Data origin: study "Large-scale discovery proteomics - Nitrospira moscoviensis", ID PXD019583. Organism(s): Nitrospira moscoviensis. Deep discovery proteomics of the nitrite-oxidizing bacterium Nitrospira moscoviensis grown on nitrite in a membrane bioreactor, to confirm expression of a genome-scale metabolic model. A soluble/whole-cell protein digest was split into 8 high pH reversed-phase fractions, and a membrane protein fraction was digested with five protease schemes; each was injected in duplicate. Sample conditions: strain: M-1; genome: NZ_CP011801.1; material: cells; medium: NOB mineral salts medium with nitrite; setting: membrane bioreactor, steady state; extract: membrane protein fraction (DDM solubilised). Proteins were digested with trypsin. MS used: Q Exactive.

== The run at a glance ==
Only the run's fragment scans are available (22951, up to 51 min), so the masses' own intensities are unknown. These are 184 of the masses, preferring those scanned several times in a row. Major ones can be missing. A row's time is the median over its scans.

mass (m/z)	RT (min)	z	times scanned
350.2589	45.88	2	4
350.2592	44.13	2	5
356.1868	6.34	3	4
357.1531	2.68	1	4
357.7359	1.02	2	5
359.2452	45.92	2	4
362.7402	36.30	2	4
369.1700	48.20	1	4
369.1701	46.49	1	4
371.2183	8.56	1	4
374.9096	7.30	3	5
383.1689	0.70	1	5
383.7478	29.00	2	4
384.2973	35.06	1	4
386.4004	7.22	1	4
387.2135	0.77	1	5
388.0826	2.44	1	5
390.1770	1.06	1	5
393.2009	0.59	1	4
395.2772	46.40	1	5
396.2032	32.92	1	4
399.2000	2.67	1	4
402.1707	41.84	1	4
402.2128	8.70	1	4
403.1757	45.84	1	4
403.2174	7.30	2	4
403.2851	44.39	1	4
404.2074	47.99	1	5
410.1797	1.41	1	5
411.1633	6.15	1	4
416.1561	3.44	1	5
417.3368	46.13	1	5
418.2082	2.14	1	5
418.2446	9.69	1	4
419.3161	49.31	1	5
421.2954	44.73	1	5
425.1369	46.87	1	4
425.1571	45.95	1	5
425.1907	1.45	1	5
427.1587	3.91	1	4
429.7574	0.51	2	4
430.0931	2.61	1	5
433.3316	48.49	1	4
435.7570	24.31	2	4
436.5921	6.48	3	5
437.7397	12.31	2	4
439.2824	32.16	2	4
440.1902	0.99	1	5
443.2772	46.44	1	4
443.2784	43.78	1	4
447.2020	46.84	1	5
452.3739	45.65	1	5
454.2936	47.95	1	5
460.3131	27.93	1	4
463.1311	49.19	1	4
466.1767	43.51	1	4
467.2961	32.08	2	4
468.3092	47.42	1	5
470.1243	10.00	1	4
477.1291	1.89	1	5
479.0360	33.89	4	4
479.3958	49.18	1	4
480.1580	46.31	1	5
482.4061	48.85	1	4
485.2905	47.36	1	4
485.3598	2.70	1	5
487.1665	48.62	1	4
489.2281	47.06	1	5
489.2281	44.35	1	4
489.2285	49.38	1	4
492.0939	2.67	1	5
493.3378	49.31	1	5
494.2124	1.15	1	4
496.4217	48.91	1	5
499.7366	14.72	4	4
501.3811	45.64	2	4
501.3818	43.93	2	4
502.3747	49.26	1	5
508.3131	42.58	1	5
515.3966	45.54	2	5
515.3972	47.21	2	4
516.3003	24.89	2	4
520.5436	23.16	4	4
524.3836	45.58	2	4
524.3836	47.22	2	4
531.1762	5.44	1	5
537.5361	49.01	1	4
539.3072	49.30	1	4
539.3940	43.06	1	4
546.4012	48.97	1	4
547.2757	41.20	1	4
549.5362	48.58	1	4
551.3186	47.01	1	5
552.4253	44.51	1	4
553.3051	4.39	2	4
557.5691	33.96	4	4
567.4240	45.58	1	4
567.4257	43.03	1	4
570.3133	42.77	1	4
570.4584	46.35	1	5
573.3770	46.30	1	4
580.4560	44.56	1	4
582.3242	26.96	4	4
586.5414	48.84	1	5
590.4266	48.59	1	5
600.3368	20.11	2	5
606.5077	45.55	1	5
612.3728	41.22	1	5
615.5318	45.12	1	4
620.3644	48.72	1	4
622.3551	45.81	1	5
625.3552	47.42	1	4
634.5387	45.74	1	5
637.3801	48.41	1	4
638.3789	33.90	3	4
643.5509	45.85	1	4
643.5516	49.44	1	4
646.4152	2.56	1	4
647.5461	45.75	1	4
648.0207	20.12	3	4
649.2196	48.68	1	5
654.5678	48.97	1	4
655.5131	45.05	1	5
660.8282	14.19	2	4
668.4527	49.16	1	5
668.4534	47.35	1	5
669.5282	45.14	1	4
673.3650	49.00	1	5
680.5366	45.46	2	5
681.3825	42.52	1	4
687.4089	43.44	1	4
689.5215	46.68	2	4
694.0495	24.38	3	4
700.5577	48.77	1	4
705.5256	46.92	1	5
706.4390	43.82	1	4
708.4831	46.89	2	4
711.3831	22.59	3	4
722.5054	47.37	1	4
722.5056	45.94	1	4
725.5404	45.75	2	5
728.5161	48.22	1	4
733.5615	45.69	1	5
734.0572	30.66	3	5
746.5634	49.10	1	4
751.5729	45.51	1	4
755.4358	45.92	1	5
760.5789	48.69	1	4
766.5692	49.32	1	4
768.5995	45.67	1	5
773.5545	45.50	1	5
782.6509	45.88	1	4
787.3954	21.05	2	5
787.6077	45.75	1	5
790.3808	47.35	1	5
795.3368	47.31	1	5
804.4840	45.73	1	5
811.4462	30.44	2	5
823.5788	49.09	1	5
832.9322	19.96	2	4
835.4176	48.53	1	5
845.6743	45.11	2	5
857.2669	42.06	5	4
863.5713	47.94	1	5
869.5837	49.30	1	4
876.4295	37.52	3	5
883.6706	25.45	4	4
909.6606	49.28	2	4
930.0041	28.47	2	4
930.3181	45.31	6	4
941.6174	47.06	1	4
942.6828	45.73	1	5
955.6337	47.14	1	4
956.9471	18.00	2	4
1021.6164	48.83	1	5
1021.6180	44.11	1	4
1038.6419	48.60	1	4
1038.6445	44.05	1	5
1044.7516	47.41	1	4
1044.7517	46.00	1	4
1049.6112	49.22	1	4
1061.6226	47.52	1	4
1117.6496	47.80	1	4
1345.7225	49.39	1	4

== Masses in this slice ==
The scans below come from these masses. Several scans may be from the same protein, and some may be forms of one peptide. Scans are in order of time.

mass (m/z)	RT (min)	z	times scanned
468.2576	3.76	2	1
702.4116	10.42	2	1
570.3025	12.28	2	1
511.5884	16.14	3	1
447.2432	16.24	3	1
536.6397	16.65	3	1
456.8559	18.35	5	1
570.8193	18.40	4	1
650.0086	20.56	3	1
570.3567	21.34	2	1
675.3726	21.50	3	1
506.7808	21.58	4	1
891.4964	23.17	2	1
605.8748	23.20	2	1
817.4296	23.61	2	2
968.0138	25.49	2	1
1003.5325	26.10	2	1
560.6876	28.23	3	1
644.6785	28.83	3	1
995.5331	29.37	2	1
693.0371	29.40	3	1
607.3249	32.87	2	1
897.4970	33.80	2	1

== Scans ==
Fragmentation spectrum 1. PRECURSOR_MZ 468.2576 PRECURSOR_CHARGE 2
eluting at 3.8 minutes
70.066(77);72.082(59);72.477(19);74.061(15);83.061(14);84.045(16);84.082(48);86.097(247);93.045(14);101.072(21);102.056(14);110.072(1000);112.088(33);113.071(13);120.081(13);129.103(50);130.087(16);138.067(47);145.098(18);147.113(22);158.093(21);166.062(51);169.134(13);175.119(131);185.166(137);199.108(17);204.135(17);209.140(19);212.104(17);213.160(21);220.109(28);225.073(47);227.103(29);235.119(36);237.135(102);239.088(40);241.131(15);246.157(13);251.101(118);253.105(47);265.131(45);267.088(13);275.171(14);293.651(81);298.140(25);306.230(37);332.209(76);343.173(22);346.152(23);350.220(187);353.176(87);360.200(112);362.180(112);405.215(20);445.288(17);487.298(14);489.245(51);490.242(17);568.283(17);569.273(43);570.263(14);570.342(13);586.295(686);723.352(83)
Candidates:
- IVHPEANR (0.98)
From: Large ribosomal subunit protein uL23 (rplW, A0A0K2G9I7)
Fragment ions:
175.119 → y1
360.200 → y3
489.245 → y4
586.295 → y5
293.651 → y5²⁺
723.352 → y6
362.180 → y6²⁺
213.160 → b2
350.220 → b3
158.093 → y1-NH3
343.173 → y3-NH3
568.283 → y5-H2O
569.273 → y5-NH3
353.176 → y6-H2O²⁺
332.209 → b3-H2O
185.166 → a2
199.108 → internal PE-CO
209.140 → internal VH-CO
227.103 → internal PE
235.119 → internal HP
237.135 → internal VH
298.140 → internal PEA
70.066 → imm P
72.082 → imm V
84.045 → imm E-H2O
86.097 → imm L/I
102.056 → imm E
110.072 → imm H
112.088 → imm R-NH3

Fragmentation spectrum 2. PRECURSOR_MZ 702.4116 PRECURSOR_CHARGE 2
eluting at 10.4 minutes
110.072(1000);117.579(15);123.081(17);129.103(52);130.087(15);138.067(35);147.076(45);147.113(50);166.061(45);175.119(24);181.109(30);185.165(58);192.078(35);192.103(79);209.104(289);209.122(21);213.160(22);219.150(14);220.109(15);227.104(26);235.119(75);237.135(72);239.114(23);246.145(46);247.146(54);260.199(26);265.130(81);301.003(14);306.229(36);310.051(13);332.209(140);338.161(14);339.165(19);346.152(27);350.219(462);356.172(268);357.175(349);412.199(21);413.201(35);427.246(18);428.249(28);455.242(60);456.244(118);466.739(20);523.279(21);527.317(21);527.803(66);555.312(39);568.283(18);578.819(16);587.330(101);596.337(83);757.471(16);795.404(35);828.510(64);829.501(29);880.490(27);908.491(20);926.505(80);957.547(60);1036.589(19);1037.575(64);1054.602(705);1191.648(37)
Against scan 1, the neutral mass is about 468.31 Da heavier. The peaks in common include that scan's b2 and b3. Moved by the same mass, divided by the ion's charge: scan 1's y3 to 828.510 (y7 here), y4 to 957.547 (y8 here), y5 to 1054.602 (y9 here), y5²⁺ to 527.803 (y9²⁺ here), y6 to 1191.648 (y10 here).
Candidates:
- IVHPEANRVQIK (0.99)
From: Large ribosomal subunit protein uL23 (rplW, A0A0K2G9I7)
Fragment ions:
147.113 → y1
260.199 → y2
757.471 → y6
828.510 → y7
957.547 → y8
1054.602 → y9
527.803 → y9²⁺
1191.648 → y10
596.337 → y10²⁺
213.160 → b2
350.219 → b3
129.103 → y1-H2O
130.087 → y1-NH3
1036.589 → y9-H2O
1037.575 → y9-NH3
587.330 → y10-H2O²⁺
332.209 → b3-H2O
185.165 → a2
227.104 → internal PE
235.119 → internal HP
237.135 → internal VH
568.283 → internal PEANR
110.072 → imm H

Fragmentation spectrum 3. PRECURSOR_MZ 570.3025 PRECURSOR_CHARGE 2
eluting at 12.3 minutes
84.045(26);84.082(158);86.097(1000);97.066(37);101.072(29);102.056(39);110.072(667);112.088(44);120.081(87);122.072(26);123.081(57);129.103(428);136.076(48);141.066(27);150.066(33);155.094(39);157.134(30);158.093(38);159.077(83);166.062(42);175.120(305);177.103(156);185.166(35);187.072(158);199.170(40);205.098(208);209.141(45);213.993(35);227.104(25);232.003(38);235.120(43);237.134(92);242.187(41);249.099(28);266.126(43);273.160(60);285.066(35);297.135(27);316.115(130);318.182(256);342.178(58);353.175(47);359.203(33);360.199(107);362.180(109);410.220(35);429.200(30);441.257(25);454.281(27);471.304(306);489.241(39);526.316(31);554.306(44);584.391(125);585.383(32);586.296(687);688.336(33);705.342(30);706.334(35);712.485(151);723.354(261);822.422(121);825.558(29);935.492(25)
Against scan 1, this peptide measures about 204.09 Da heavier. Recurring here: scan 1's y1, y3, y4, y5, y6 and y6²⁺. Moved by the same mass: that scan's b3 to 554.306 (b5 here).
Candidates:
- GFIVHPEANR (0.99)
From: Large ribosomal subunit protein uL23 (rplW, A0A0K2G9I7)
Fragment ions:
175.120 → y1
360.199 → y3
489.241 → y4
586.296 → y5
723.354 → y6
362.180 → y6²⁺
822.422 → y7
205.098 → b2
318.182 → b3
554.306 → b5
158.093 → y1-NH3
705.342 → y6-H2O
706.334 → y6-NH3
353.175 → y6-H2O²⁺
177.103 → a2
526.316 → a5
209.141 → internal VH-CO
227.104 → internal PE
235.120 → internal HP
237.134 → internal VH
84.045 → imm E-H2O
86.097 → imm L/I
102.056 → imm E
110.072 → imm H
112.088 → imm R-NH3
120.081 → imm F

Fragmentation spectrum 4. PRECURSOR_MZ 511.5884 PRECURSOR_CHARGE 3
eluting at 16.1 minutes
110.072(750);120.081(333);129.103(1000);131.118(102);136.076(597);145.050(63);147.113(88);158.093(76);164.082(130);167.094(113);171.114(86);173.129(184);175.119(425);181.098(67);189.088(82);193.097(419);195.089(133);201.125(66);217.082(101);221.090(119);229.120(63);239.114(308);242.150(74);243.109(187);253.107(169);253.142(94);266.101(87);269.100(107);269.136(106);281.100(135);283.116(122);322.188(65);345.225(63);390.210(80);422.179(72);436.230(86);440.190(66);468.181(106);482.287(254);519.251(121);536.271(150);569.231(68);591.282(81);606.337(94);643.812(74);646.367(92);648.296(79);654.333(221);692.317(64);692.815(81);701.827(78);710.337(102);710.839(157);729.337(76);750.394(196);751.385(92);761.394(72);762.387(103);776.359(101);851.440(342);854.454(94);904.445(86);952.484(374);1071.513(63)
Candidates:
- GYIQSESIGDHAVR via the M+1 peak (0.65)
From: POTRA domain-containing protein (NITMOv2_4798, A0A0K2GJQ0), if the peptide is right
Fragment ions:
175.119 → y1
345.225 → y3
482.287 → y4
654.333 → y6
854.454 → y8
221.090 → b2
158.093 → y1-NH3
750.394 → y7-NH3
591.282 → y11-NH3²⁺
193.097 → a2
110.072 → imm H
136.076 → imm Y

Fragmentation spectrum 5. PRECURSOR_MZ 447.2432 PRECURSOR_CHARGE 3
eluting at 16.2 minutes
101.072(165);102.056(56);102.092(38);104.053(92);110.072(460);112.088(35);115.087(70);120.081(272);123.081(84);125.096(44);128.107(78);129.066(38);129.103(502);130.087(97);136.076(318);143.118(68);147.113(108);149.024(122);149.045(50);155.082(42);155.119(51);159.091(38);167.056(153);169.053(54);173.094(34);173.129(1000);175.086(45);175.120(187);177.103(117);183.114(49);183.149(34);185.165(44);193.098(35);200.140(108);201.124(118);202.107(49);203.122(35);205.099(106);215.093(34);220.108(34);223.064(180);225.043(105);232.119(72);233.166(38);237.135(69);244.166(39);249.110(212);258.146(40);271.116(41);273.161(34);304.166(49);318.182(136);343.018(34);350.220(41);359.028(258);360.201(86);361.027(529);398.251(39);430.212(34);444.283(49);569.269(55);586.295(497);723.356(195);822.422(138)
Relative to scan 3, the neutral mass is about 200.12 Da heavier. Recurring here: that scan's y1, y3, y5, y6 and y7.
Candidates:
- TVGFIVHPEANR (0.99)
From: Large ribosomal subunit protein uL23 (rplW, A0A0K2G9I7)
Fragment ions:
175.120 → y1
360.201 → y3
586.295 → y5
723.356 → y6
822.422 → y7
201.124 → b2
258.146 → b3
569.269 → y5-NH3
183.114 → b2-H2O
173.129 → a2
304.166 → internal VGF
318.182 → internal GFI
350.220 → internal IVH
102.056 → imm E
110.072 → imm H
112.088 → imm R-NH3
120.081 → imm F

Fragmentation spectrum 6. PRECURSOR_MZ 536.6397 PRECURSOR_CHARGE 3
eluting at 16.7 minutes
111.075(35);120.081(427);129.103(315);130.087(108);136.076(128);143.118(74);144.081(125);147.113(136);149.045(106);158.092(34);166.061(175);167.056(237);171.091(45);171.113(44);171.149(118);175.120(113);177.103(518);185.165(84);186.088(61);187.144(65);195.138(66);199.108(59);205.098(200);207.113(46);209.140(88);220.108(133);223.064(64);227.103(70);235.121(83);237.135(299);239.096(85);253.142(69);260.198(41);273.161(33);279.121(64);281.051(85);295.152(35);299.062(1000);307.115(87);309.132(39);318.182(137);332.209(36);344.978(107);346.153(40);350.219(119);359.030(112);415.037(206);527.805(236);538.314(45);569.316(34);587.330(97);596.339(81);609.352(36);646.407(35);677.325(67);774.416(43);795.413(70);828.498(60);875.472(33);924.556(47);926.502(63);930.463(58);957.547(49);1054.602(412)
Compared with scan 2, the neutral mass is about 204.09 Da heavier. The peaks in common include scan 2's y1, y2, y8, y9, y9²⁺ and y10²⁺.
Candidates:
- GFIVHPEANRVQIK (0.99)
From: Large ribosomal subunit protein uL23 (rplW, A0A0K2G9I7)
Fragment ions:
147.113 → y1
260.198 → y2
957.547 → y8
1054.602 → y9
527.805 → y9²⁺
596.339 → y10²⁺
205.098 → b2
318.182 → b3
129.103 → y1-H2O
130.087 → y1-NH3
587.330 → y10-H2O²⁺
177.103 → a2
350.219 → internal IVH
120.081 → imm F

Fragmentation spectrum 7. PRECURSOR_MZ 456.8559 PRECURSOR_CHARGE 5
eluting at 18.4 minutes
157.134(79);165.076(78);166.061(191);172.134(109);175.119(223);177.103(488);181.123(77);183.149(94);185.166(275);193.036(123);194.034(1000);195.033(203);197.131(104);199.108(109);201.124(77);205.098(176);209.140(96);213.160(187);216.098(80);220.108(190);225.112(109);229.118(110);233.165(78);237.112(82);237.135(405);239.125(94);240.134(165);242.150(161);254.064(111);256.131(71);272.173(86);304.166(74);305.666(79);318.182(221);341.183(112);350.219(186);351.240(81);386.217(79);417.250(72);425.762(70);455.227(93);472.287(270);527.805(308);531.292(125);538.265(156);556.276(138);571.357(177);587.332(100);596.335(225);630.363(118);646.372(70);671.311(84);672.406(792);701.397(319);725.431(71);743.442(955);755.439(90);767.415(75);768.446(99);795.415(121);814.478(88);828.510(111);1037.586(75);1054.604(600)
Against scan 6, the neutral mass is about 672.35 Da heavier. The peaks in common include scan 6's y9, y9²⁺ and y10²⁺.
Candidates:
- EKTNTVGFIVHPEANRVQIK (0.60)
From: Large ribosomal subunit protein uL23 (rplW, A0A0K2G9I7), if the peptide is right
Fragment ions:
828.510 → y7
1054.604 → y9
527.805 → y9²⁺
596.335 → y10²⁺
1037.586 → y9-NH3
587.332 → y10-H2O²⁺
240.134 → b2-H2O
341.183 → b3-H2O
455.227 → b4-H2O
556.276 → b5-H2O

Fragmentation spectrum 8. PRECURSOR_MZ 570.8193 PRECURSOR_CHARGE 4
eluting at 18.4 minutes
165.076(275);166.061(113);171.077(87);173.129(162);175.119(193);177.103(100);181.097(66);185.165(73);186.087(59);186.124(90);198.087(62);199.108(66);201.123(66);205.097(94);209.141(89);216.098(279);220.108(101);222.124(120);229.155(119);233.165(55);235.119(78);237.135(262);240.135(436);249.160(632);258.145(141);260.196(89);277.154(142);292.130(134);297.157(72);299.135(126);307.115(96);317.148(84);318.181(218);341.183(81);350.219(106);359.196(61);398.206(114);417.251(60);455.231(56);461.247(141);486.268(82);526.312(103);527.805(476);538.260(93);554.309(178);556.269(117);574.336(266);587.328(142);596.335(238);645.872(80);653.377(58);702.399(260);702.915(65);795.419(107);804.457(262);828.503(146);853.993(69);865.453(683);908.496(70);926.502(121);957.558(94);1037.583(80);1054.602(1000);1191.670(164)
Compared with scan 6, the neutral mass is about 672.35 Da heavier. The peaks in common include scan 6's y2, y8, y9, y9²⁺ and y10²⁺.
Candidates:
- EKTNTVGFIVHPEANRVQIK (0.99)
From: Large ribosomal subunit protein uL23 (rplW, A0A0K2G9I7)
Fragment ions:
260.196 → y2
828.503 → y7
957.558 → y8
1054.602 → y9
527.805 → y9²⁺
1191.670 → y10
596.335 → y10²⁺
645.872 → y11²⁺
702.399 → y12²⁺
804.457 → y14²⁺
853.993 → y15²⁺
258.145 → b2
359.196 → b3
1037.583 → y9-NH3
587.328 → y10-H2O²⁺
240.135 → b2-H2O
341.183 → b3-H2O
455.231 → b4-H2O
556.269 → b5-H2O
299.135 → internal TNT-H2O
317.148 → internal TNT
318.181 → internal GFI
350.219 → internal IVH
417.251 → internal VGFI

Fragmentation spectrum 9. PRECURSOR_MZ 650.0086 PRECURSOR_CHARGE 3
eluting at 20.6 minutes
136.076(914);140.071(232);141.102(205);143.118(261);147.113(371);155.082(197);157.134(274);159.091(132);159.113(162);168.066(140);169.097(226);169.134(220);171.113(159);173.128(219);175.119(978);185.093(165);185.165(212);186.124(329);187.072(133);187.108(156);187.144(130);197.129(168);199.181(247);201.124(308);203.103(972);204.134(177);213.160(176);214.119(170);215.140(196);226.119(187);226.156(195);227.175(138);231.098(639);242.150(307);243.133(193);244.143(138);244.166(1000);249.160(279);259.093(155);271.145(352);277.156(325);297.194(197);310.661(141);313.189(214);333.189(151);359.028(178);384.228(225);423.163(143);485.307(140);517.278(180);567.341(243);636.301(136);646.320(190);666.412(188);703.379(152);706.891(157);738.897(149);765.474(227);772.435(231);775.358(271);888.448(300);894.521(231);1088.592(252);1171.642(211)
Candidates:
- TEAGLAAVM[Oxidation]GHEVVHALAR (0.99)
From: Putative Peptidase M48, Ste24p (NITMOv2_0851, A0A0K2G8I6)
Fragment ions:
175.119 → y1
567.341 → y5
666.412 → y6
765.474 → y7
894.521 → y8
1088.592 → y10
703.379 → y13²⁺
738.897 → y14²⁺
231.098 → b2
1171.642 → y11-CH4SO
706.891 → y14-CH4SO²⁺
203.103 → a2
242.150 → internal AGL
313.189 → internal AGLA

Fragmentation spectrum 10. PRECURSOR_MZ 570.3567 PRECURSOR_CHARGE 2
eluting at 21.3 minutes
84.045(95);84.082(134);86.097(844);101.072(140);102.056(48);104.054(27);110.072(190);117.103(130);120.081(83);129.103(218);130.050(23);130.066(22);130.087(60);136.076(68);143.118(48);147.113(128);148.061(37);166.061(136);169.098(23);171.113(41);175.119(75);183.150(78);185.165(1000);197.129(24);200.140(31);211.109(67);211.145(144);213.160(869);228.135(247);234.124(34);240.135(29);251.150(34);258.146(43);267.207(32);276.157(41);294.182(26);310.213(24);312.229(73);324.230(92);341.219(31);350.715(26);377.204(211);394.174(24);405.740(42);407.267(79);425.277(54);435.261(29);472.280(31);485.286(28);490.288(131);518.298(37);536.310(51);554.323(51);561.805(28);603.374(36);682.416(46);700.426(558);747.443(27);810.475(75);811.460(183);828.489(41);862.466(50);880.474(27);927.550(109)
Candidates:
- VLVQPLLTEK (0.99)
From: Large ribosomal subunit protein uL23 (rplW, A0A0K2G9I7)
Fragment ions:
147.113 → y1
276.157 → y2
377.204 → y3
490.288 → y4
603.374 → y5
700.426 → y6
350.715 → y6²⁺
828.489 → y7
927.550 → y8
213.160 → b2
312.229 → b3
129.103 → y1-H2O
130.087 → y1-NH3
258.146 → y2-H2O
472.280 → y4-H2O
682.416 → y6-H2O
810.475 → y7-H2O
811.460 → y7-NH3
405.740 → y7-H2O²⁺
185.165 → a2
183.150 → internal PL-CO
200.140 → internal VQ-CO
211.145 → internal PL
228.135 → internal VQ
324.230 → internal PLL
341.219 → internal LVQ
425.277 → internal PLLT
554.323 → internal PLLTE
84.045 → imm E-H2O
84.082 → imm K-NH3
86.097 → imm L/I
101.072 → imm Q
102.056 → imm E

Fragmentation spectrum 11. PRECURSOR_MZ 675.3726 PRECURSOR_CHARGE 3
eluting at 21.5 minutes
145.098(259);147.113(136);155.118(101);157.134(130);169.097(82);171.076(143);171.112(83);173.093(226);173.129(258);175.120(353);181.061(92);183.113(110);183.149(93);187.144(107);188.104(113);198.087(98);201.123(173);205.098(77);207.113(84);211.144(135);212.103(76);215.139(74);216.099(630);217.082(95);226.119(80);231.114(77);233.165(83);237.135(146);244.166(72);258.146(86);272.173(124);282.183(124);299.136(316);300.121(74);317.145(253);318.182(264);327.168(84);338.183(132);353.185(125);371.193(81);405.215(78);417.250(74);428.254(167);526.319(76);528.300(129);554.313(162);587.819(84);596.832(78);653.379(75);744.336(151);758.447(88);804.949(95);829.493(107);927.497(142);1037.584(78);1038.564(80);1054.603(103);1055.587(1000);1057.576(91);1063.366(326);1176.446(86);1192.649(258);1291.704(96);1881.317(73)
Candidates:
- TNTVGFIVHPEAN[Deamidated]RVQIK (0.75)
- TNTVGFIVHPEANRVQ[Deamidated]IK (0.10)
These differ only in where the modification sits.
From: Large ribosomal subunit protein uL23 (rplW, A0A0K2G9I7)
Fragment ions, taking the likeliest candidate:
147.113 → y1
244.166 → y4²⁺
758.447 → y6
829.493 → y7
1055.587 → y9
528.300 → y9²⁺
1192.649 → y10
596.832 → y10²⁺
1291.704 → y11
804.949 → y14²⁺
216.099 → b2
317.145 → b3
1037.584 → y9-H2O
1038.564 → y9-NH3
587.819 → y10-H2O²⁺
198.087 → b2-H2O
299.136 → b3-H2O
300.121 → b3-NH3
188.104 → a2
258.146 → internal TVG
318.182 → internal GFI
405.215 → internal TVGF
417.250 → internal VGFI

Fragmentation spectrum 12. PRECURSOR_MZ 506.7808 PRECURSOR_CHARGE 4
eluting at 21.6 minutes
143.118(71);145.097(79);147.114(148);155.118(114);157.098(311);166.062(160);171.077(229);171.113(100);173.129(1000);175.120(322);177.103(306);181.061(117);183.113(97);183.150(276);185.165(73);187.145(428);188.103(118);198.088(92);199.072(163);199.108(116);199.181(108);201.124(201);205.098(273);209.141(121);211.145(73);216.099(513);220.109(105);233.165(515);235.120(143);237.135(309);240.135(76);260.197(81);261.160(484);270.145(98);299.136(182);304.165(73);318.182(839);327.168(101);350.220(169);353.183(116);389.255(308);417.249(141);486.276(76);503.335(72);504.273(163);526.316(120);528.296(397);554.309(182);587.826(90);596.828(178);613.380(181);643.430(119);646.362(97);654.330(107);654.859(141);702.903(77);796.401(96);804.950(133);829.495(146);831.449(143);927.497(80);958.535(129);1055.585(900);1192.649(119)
Candidates:
- TNTVGFIVHPEAN[Deamidated]RVQIK (0.95)
From: Large ribosomal subunit protein uL23 (rplW, A0A0K2G9I7)
Fragment ions:
147.114 → y1
260.197 → y2
643.430 → y5
829.495 → y7
958.535 → y8
1055.585 → y9
528.296 → y9²⁺
1192.649 → y10
596.828 → y10²⁺
646.362 → y11²⁺
702.903 → y12²⁺
804.950 → y14²⁺
216.099 → b2
587.826 → y10-H2O²⁺
198.088 → b2-H2O
199.072 → b2-NH3
299.136 → b3-H2O
188.103 → a2
304.165 → internal VGF
318.182 → internal GFI
350.220 → internal IVH
417.249 → internal VGFI

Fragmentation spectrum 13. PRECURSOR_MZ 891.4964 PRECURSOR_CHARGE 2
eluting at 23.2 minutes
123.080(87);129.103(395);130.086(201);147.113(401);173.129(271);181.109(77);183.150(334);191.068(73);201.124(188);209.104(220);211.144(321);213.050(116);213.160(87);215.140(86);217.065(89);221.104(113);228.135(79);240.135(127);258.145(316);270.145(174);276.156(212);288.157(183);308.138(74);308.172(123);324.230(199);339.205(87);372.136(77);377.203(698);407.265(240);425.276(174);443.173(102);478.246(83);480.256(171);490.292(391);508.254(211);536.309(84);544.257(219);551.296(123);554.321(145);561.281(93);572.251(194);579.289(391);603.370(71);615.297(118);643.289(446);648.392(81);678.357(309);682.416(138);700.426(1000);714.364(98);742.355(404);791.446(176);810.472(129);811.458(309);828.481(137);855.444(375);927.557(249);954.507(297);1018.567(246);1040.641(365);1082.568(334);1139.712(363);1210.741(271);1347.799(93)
Compared with scan 10, this peptide measures about 642.28 Da heavier. Shared peaks include that scan's y1, y2, y3, y4, y5, y6, y7 and y8. Moved by the same mass: scan 10's b2 to 855.444 (b8 here), b3 to 954.507 (b9 here).
Candidates:
- SLSM[Oxidation]HAVLVQPLLTEK (0.99)
From: Large ribosomal subunit protein uL23 (rplW, A0A0K2G9I7)
Fragment ions:
147.113 → y1
276.156 → y2
377.203 → y3
490.292 → y4
603.370 → y5
700.426 → y6
828.481 → y7
927.557 → y8
1040.641 → y9
1139.712 → y10
1210.741 → y11
1347.799 → y12
791.446 → y14²⁺
201.124 → b2
288.157 → b3
572.251 → b5
643.289 → b6
742.355 → b7
855.444 → b8
954.507 → b9
1082.568 → b10
129.103 → y1-H2O
130.086 → y1-NH3
258.145 → y2-H2O
682.416 → y6-H2O
810.472 → y7-H2O
811.458 → y7-NH3
270.145 → b3-H2O
508.254 → b5-CH4SO
579.289 → b6-CH4SO
678.357 → b7-CH4SO
1018.567 → b10-CH4SO
173.129 → a2
544.257 → a5
615.297 → a6
714.364 → a7
181.109 → internal HA-CO
183.150 → internal PL-CO
209.104 → internal HA
211.144 → internal PL
213.160 → internal VL
215.140 → internal LT
228.135 → internal VQ
308.172 → internal HAV
324.230 → internal PLL
339.205 → internal QPL
372.136 → internal SM[Oxidation]H
425.276 → internal PLLT
443.173 → internal SM[Oxidation]HA
554.321 → internal PLLTE

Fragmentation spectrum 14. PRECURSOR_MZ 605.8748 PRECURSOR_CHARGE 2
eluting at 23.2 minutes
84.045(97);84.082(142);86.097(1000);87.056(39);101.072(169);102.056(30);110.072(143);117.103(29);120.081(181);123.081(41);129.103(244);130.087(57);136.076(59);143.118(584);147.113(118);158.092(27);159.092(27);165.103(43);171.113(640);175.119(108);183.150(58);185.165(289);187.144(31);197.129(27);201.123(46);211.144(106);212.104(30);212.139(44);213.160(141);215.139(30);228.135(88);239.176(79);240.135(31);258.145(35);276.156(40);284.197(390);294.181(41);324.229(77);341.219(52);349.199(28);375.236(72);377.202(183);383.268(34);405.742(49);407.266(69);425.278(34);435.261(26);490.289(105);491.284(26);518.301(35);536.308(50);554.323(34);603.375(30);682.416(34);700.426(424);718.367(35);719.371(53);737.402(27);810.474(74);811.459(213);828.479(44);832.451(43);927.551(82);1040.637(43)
Compared with scan 10, this peptide measures about 71.04 Da heavier. The peaks in common include scan 10's y1, y2, y3, y4, y5, y6, y7 and y8. Shifted by that mass: that scan's b2 to 284.197 (b3 here), b3 to 383.268 (b4 here).
Candidates:
- AVLVQPLLTEK (0.99)
From: Large ribosomal subunit protein uL23 (rplW, A0A0K2G9I7)
Fragment ions:
147.113 → y1
276.156 → y2
377.202 → y3
490.289 → y4
603.375 → y5
700.426 → y6
828.479 → y7
927.551 → y8
1040.637 → y9
171.113 → b2
284.197 → b3
383.268 → b4
129.103 → y1-H2O
130.087 → y1-NH3
258.145 → y2-H2O
682.416 → y6-H2O
810.474 → y7-H2O
811.459 → y7-NH3
405.742 → y7-H2O²⁺
143.118 → a2
183.150 → internal PL-CO
185.165 → internal VL-CO
187.144 → internal LT-CO
197.129 → internal LT-H2O
211.144 → internal PL
213.160 → internal VL
215.139 → internal LT
228.135 → internal VQ
324.229 → internal PLL
341.219 → internal LVQ
425.278 → internal PLLT
554.323 → internal PLLTE
84.045 → imm E-H2O
84.082 → imm K-NH3
86.097 → imm L/I
101.072 → imm Q
102.056 → imm E

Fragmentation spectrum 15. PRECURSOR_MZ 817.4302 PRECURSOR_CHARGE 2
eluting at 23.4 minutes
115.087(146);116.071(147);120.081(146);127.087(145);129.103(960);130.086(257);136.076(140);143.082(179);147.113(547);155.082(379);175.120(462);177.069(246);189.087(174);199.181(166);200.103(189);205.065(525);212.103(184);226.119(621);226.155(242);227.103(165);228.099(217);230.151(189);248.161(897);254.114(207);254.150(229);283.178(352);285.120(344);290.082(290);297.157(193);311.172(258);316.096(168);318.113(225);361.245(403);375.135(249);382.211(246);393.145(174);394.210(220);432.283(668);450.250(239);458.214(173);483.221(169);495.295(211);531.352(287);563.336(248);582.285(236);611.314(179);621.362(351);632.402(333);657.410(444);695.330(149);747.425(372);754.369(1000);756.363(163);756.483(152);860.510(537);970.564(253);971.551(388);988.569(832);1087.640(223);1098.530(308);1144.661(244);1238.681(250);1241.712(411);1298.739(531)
Candidates:
- STM[Oxidation]GPGVQLDTVALTK (0.99)
From: Large ribosomal subunit protein uL1 (rplA, A0A0K2G9K8)
Fragment ions:
147.113 → y1
248.161 → y2
361.245 → y3
432.283 → y4
531.352 → y5
632.402 → y6
747.425 → y7
860.510 → y8
988.569 → y9
1087.640 → y10
1144.661 → y11
1241.712 → y12
621.362 → y12²⁺
1298.739 → y13
189.087 → b2
393.145 → b4
129.103 → y1-H2O
130.086 → y1-NH3
230.151 → y2-H2O
970.564 → y9-H2O
971.551 → y9-NH3
318.113 → b3-H2O
375.135 → b4-H2O
483.221 → b6-CH4SO
127.087 → internal GP-CO
155.082 → internal GP
177.069 → internal M[Oxidation]G-CO
205.065 → internal M[Oxidation]G
212.103 → internal GPG
254.150 → internal PGV
311.172 → internal GPGV
382.211 → internal PGVQ
495.295 → internal PGVQL

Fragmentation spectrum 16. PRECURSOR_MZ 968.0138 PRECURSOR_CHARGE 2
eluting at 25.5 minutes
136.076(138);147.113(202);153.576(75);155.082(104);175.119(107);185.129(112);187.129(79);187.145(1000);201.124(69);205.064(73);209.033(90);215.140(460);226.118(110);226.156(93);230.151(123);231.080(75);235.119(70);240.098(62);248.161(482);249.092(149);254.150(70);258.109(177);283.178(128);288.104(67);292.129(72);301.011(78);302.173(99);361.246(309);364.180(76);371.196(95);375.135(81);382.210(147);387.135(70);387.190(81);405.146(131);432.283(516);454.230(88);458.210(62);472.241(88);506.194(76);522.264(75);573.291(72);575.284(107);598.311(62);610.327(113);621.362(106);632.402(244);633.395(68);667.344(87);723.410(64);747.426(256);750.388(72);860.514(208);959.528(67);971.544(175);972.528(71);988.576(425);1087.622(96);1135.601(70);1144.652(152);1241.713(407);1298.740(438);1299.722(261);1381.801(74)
Compared with scan 15, this peptide measures about 301.17 Da heavier. Recurring here: scan 15's y6, y7, y8, y9, y11, y12, y12²⁺ and y13.
Candidates:
- TISSTM[Oxidation]GPGVQLDTVALTK (0.99)
From: Large ribosomal subunit protein uL1 (rplA, A0A0K2G9K8)
Fragment ions:
147.113 → y1
248.161 → y2
361.246 → y3
432.283 → y4
632.402 → y6
747.426 → y7
860.514 → y8
988.576 → y9
1144.652 → y11
1241.713 → y12
621.362 → y12²⁺
1298.740 → y13
215.140 → b2
302.173 → b3
230.151 → y2-H2O
971.544 → y9-NH3
371.196 → b4-H2O
472.241 → b5-H2O
573.291 → b6-CH4SO
187.145 → a2
155.082 → internal GP
185.129 → internal AL
201.124 → internal IS
205.064 → internal M[Oxidation]G
231.080 → internal TM[Oxidation]-H2O
249.092 → internal TM[Oxidation]
254.150 → internal PGV
382.210 → internal PGVQ
387.190 → internal DTVA

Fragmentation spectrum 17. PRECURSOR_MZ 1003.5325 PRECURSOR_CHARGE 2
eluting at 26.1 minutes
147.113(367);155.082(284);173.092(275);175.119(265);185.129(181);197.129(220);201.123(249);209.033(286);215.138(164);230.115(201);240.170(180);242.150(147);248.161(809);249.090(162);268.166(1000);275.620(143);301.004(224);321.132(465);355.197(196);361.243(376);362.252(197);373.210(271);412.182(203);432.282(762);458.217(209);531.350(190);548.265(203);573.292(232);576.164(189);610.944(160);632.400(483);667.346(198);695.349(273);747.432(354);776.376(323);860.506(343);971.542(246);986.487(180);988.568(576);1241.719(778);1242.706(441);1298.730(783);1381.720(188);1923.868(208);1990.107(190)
Against scan 16, the neutral mass is about 71.04 Da heavier. Shared peaks include that scan's y3, y4, y6, y7, y8, y9, y12 and y13. Shifted by that mass: that scan's b3 to 373.210 (b4 here).
Candidates:
- ATISSTM[Oxidation]GPGVQLDTVALTK (0.99)
From: Large ribosomal subunit protein uL1 (rplA, A0A0K2G9K8)
Fragment ions:
147.113 → y1
248.161 → y2
361.243 → y3
432.282 → y4
531.350 → y5
632.400 → y6
747.432 → y7
860.506 → y8
988.568 → y9
1241.719 → y12
1298.730 → y13
173.092 → b2
373.210 → b4
971.542 → y9-NH3
155.082 → b2-H2O
268.166 → b3-H2O
355.197 → b4-H2O
185.129 → internal AL
197.129 → internal TI-H2O
201.123 → internal IS
215.138 → internal TI
242.150 → internal QL
249.090 → internal TM[Oxidation]

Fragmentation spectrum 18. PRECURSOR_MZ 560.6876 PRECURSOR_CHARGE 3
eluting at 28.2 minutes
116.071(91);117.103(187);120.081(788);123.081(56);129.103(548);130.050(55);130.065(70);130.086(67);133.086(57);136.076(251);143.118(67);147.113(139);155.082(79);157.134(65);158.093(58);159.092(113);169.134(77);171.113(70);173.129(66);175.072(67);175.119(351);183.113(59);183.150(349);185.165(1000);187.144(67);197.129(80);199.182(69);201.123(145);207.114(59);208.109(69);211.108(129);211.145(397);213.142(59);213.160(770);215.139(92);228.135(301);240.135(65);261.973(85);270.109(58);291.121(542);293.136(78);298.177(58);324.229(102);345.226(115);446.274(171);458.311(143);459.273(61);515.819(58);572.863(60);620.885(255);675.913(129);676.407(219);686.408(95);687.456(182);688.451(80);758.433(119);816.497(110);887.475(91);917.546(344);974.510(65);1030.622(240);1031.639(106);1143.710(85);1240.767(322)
Against scan 10, the neutral mass is about 540.34 Da heavier. Shared peaks include that scan's b2. Moved by the same mass: scan 10's y1 to 687.456 (y6 here), y2 to 816.497 (y7 here), y3 to 917.546 (y8 here), y4 to 1030.622 (y9 here), y5 to 1143.710 (y10 here).
Candidates:
- VLVQPLLTEKITGLR (0.99)
From: Large ribosomal subunit protein uL23 (rplW, A0A0K2G9I7)
Fragment ions:
175.119 → y1
345.226 → y3
446.274 → y4
687.456 → y6
816.497 → y7
917.546 → y8
459.273 → y8²⁺
1030.622 → y9
515.819 → y9²⁺
1143.710 → y10
1240.767 → y11
620.885 → y11²⁺
213.160 → b2
158.093 → y1-NH3
675.913 → y12-H2O²⁺
676.407 → y12-NH3²⁺
185.165 → a2
143.118 → internal GL-CO
171.113 → internal GL
183.150 → internal PL-CO
187.144 → internal LT-CO
197.129 → internal LT-H2O
211.145 → internal PL
215.139 → internal LT
228.135 → internal VQ
324.229 → internal PLL

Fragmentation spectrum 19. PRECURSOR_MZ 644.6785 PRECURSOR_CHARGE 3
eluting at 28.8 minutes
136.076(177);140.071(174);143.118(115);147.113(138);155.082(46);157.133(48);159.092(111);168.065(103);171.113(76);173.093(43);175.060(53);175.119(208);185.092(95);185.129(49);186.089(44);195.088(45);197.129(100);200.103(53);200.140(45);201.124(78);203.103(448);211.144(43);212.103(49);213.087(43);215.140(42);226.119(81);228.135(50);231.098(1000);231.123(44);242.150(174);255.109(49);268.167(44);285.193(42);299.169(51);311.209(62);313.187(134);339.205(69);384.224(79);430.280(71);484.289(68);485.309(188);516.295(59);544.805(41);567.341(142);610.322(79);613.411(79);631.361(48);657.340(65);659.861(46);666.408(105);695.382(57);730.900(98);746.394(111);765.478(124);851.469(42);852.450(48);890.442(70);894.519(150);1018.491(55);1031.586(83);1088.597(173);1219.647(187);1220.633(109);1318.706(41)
Against scan 9, this peptide measures about 15.99 Da lighter. The peaks in common include scan 9's b2, y1, y5, y6, y7, y8 and y10. Moved by the same mass, divided by the ion's charge: that scan's y13²⁺ to 695.382, y14²⁺ to 730.900.
Candidates:
- TEAGLAAVMGHEVVHALAR (0.99)
From: Putative Peptidase M48, Ste24p (NITMOv2_0851, A0A0K2G8I6)
Fragment ions:
175.119 → y1
430.280 → y4
567.341 → y5
666.408 → y6
765.478 → y7
894.519 → y8
1031.586 → y9
516.295 → y9²⁺
1088.597 → y10
544.805 → y10²⁺
1219.647 → y11
610.322 → y11²⁺
1318.706 → y12
659.861 → y12²⁺
695.382 → y13²⁺
730.900 → y14²⁺
851.469 → y17²⁺
231.098 → b2
213.087 → b2-H2O
203.103 → a2
143.118 → internal GL-CO
157.133 → internal LA-CO
171.113 → internal GL
185.129 → internal LA
195.088 → internal GH
242.150 → internal AGL
313.187 → internal AGLA

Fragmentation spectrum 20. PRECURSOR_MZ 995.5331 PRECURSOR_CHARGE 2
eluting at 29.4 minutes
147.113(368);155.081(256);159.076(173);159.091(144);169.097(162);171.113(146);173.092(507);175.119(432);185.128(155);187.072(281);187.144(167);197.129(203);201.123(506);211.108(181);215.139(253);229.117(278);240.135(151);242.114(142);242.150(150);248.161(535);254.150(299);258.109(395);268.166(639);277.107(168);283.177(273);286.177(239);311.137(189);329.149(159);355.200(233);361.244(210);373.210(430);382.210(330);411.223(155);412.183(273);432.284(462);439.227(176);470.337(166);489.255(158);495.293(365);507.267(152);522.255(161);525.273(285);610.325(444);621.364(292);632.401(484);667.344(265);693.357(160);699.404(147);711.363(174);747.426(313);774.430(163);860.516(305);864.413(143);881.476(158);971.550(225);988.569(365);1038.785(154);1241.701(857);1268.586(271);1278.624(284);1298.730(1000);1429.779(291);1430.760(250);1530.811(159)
Relative to scan 17, the neutral mass is about 16.00 Da lighter. Recurring here: that scan's y3, y4, y6, y7, y8, y9, y12 and y13.
Candidates:
- ATISSTMGPGVQLDTVALTK (0.99)
From: Large ribosomal subunit protein uL1 (rplA, A0A0K2G9K8)
Fragment ions:
147.113 → y1
248.161 → y2
361.244 → y3
432.284 → y4
632.401 → y6
747.426 → y7
860.516 → y8
988.569 → y9
1241.701 → y12
621.364 → y12²⁺
1298.730 → y13
1429.779 → y14
1530.811 → y15
173.092 → b2
286.177 → b3
373.210 → b4
971.550 → y9-NH3
155.081 → b2-H2O
268.166 → b3-H2O
355.200 → b4-H2O
171.113 → internal VA
185.128 → internal AL
187.144 → internal TI-CO
197.129 → internal TI-H2O
201.123 → internal IS
215.139 → internal TI
229.117 → internal LD
242.150 → internal QL
254.150 → internal PGV
382.210 → internal PGVQ
495.293 → internal PGVQL
610.325 → internal PGVQLD

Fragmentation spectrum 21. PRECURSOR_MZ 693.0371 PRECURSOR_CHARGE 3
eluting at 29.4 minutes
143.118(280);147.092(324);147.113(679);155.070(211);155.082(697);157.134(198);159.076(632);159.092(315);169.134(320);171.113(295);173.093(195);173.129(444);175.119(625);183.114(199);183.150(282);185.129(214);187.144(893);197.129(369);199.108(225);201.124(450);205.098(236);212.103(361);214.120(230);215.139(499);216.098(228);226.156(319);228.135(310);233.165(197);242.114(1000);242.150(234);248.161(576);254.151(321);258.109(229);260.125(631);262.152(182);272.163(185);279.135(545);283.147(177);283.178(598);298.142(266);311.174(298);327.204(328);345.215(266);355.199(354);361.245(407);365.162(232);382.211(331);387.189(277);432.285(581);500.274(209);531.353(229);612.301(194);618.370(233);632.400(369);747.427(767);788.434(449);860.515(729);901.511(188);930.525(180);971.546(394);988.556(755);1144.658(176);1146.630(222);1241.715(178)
Relative to scan 20, the neutral mass is about 87.04 Da heavier. Recurring here: that scan's y2, y3, y4, y6, y7, y8, y9 and y12. Moved by the same mass: that scan's b2 to 260.125 (b3 here).
Candidates:
- SATISSTMGPGVQLDTVALTK (0.99)
From: Large ribosomal subunit protein uL1 (rplA, A0A0K2G9K8)
Fragment ions:
147.113 → y1
248.161 → y2
361.245 → y3
432.285 → y4
531.353 → y5
632.400 → y6
747.427 → y7
860.515 → y8
988.556 → y9
1144.658 → y11
1241.715 → y12
159.076 → b2
260.125 → b3
971.546 → y9-NH3
242.114 → b3-H2O
355.199 → b4-H2O
212.103 → internal GPG
254.151 → internal PGV
272.163 → internal TVA
311.174 → internal GPGV
382.211 → internal PGVQ
387.189 → internal DTVA

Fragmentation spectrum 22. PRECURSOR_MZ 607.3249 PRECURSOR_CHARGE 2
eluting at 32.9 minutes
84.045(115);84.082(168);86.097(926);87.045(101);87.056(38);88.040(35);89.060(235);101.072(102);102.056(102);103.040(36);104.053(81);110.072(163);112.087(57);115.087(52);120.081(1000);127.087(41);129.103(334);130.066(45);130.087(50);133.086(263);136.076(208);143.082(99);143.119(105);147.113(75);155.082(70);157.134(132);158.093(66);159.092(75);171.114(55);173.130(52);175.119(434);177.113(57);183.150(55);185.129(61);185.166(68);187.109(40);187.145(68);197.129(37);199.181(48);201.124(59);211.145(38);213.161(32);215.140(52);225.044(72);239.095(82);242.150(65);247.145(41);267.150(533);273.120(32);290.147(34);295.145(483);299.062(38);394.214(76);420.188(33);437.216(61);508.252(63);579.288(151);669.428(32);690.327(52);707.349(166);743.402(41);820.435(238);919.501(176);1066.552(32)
Candidates:
- FFVLQAAFDR (0.99)
From: POTRA domain-containing protein (NITMOv2_4798, A0A0K2GJQ0)
Fragment ions:
175.119 → y1
290.147 → y2
437.216 → y3
508.252 → y4
579.288 → y5
707.349 → y6
820.435 → y7
919.501 → y8
295.145 → b2
394.214 → b3
158.093 → y1-NH3
273.120 → y2-NH3
420.188 → y3-NH3
690.327 → y6-NH3
267.150 → a2
115.087 → internal AA-CO
143.082 → internal AA
185.166 → internal VL-CO
213.161 → internal VL
242.150 → internal LQ
247.145 → internal FV
84.045 → imm Q-NH3
86.097 → imm L/I
88.040 → imm D
101.072 → imm Q
112.087 → imm R-NH3
120.081 → imm F

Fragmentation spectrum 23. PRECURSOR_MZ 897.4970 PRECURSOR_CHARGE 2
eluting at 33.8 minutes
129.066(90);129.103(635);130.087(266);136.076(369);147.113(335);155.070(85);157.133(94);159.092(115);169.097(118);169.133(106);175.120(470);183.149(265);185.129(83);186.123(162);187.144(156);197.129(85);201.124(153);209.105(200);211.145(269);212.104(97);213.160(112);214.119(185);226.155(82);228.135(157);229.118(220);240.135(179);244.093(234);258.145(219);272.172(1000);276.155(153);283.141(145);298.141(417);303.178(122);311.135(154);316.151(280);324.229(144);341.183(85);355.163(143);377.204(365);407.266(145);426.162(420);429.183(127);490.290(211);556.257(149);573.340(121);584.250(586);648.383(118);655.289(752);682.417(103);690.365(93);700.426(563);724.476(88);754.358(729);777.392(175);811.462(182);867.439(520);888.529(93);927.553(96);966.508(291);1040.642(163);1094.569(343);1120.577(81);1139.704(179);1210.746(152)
Relative to scan 13, this peptide measures about 12.00 Da heavier. Shared peaks include scan 13's y2, y3, y4, y6, y8, y9, y10 and y11. Moved by the same mass: scan 13's b5 to 584.250, b6 to 655.289, b7 to 754.358, b8 to 867.439, b9 to 966.508.
Candidates:
- [Formyl]-SLSMHAVLVQPLLTEK (0.85)
From: Large ribosomal subunit protein uL23 (rplW, A0A0K2G9I7)
Fragment ions:
147.113 → y1
276.155 → y2
377.204 → y3
490.290 → y4
700.426 → y6
927.553 → y8
1040.642 → y9
1139.704 → y10
1210.746 → y11
229.118 → b2
316.151 → b3
584.250 → b5
655.289 → b6
754.358 → b7
867.439 → b8
966.508 → b9
1094.569 → b10
129.103 → y1-H2O
130.087 → y1-NH3
258.145 → y2-H2O
682.417 → y6-H2O
811.462 → y7-NH3
298.141 → b3-H2O
429.183 → b4-H2O
201.124 → a2
556.257 → a5
183.149 → internal PL-CO
209.105 → internal HA
211.145 → internal PL
213.160 → internal VL
228.135 → internal VQ
324.229 → internal PLL

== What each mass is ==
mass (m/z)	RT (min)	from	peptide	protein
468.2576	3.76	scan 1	IVHPEANR	rplW
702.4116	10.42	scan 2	IVHPEANRVQIK	rplW
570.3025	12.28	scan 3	GFIVHPEANR	rplW
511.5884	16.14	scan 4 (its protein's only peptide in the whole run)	GYIQSESIGDHAVR via the M+1 peak (uncertain)	POTRA domain-containing protein (A0A0K2GJQ0), if the peptide is right (rests on one peptide)
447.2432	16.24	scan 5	TVGFIVHPEANR	rplW
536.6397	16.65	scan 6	GFIVHPEANRVQIK	rplW
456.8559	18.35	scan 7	EKTNTVGFIVHPEANRVQIK (uncertain)	rplW, if the peptide is right
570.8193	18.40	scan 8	EKTNTVGFIVHPEANRVQIK	rplW
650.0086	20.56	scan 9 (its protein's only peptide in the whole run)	TEAGLAAVM[Oxidation]GHEVVHALAR	Putative Peptidase M48, Ste24p (A0A0K2G8I6) (rests on one peptide)
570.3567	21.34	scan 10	VLVQPLLTEK	rplW
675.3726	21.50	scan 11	TNTVGFIVHPEAN[Deamidated]RVQIK (site uncertain)	rplW
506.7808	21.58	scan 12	TNTVGFIVHPEAN[Deamidated]RVQIK	rplW
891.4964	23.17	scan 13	SLSM[Oxidation]HAVLVQPLLTEK	rplW
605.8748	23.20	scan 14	AVLVQPLLTEK	rplW
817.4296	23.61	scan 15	STM[Oxidation]GPGVQLDTVALTK	rplA
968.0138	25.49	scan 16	TISSTM[Oxidation]GPGVQLDTVALTK	rplA
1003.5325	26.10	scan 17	ATISSTM[Oxidation]GPGVQLDTVALTK	rplA
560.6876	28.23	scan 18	VLVQPLLTEKITGLR	rplW
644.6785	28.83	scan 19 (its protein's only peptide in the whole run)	TEAGLAAVMGHEVVHALAR	Putative Peptidase M48, Ste24p (A0A0K2G8I6) (rests on one peptide)
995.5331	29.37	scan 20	ATISSTMGPGVQLDTVALTK	rplA
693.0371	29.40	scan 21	SATISSTMGPGVQLDTVALTK	rplA
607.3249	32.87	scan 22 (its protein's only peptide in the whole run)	FFVLQAAFDR	POTRA domain-containing protein (A0A0K2GJQ0) (rests on one peptide)
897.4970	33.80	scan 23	[Formyl]-SLSMHAVLVQPLLTEK	rplW

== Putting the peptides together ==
- Scans 1, 2, 3, 5, 6, 8, 10, 11, 12, 13, 14, 18 and 23: 11 peptides of Large ribosomal subunit protein uL23 (rplW, A0A0K2G9I7). These scans cover residues 2-42 of its 97 residues. Scan 7 may belong here too.
- Scans 15, 16, 17, 20 and 21: 4 peptides of Large ribosomal subunit protein uL1 (rplA, A0A0K2G9K8). These scans cover residues 207-227 of its 230 residues.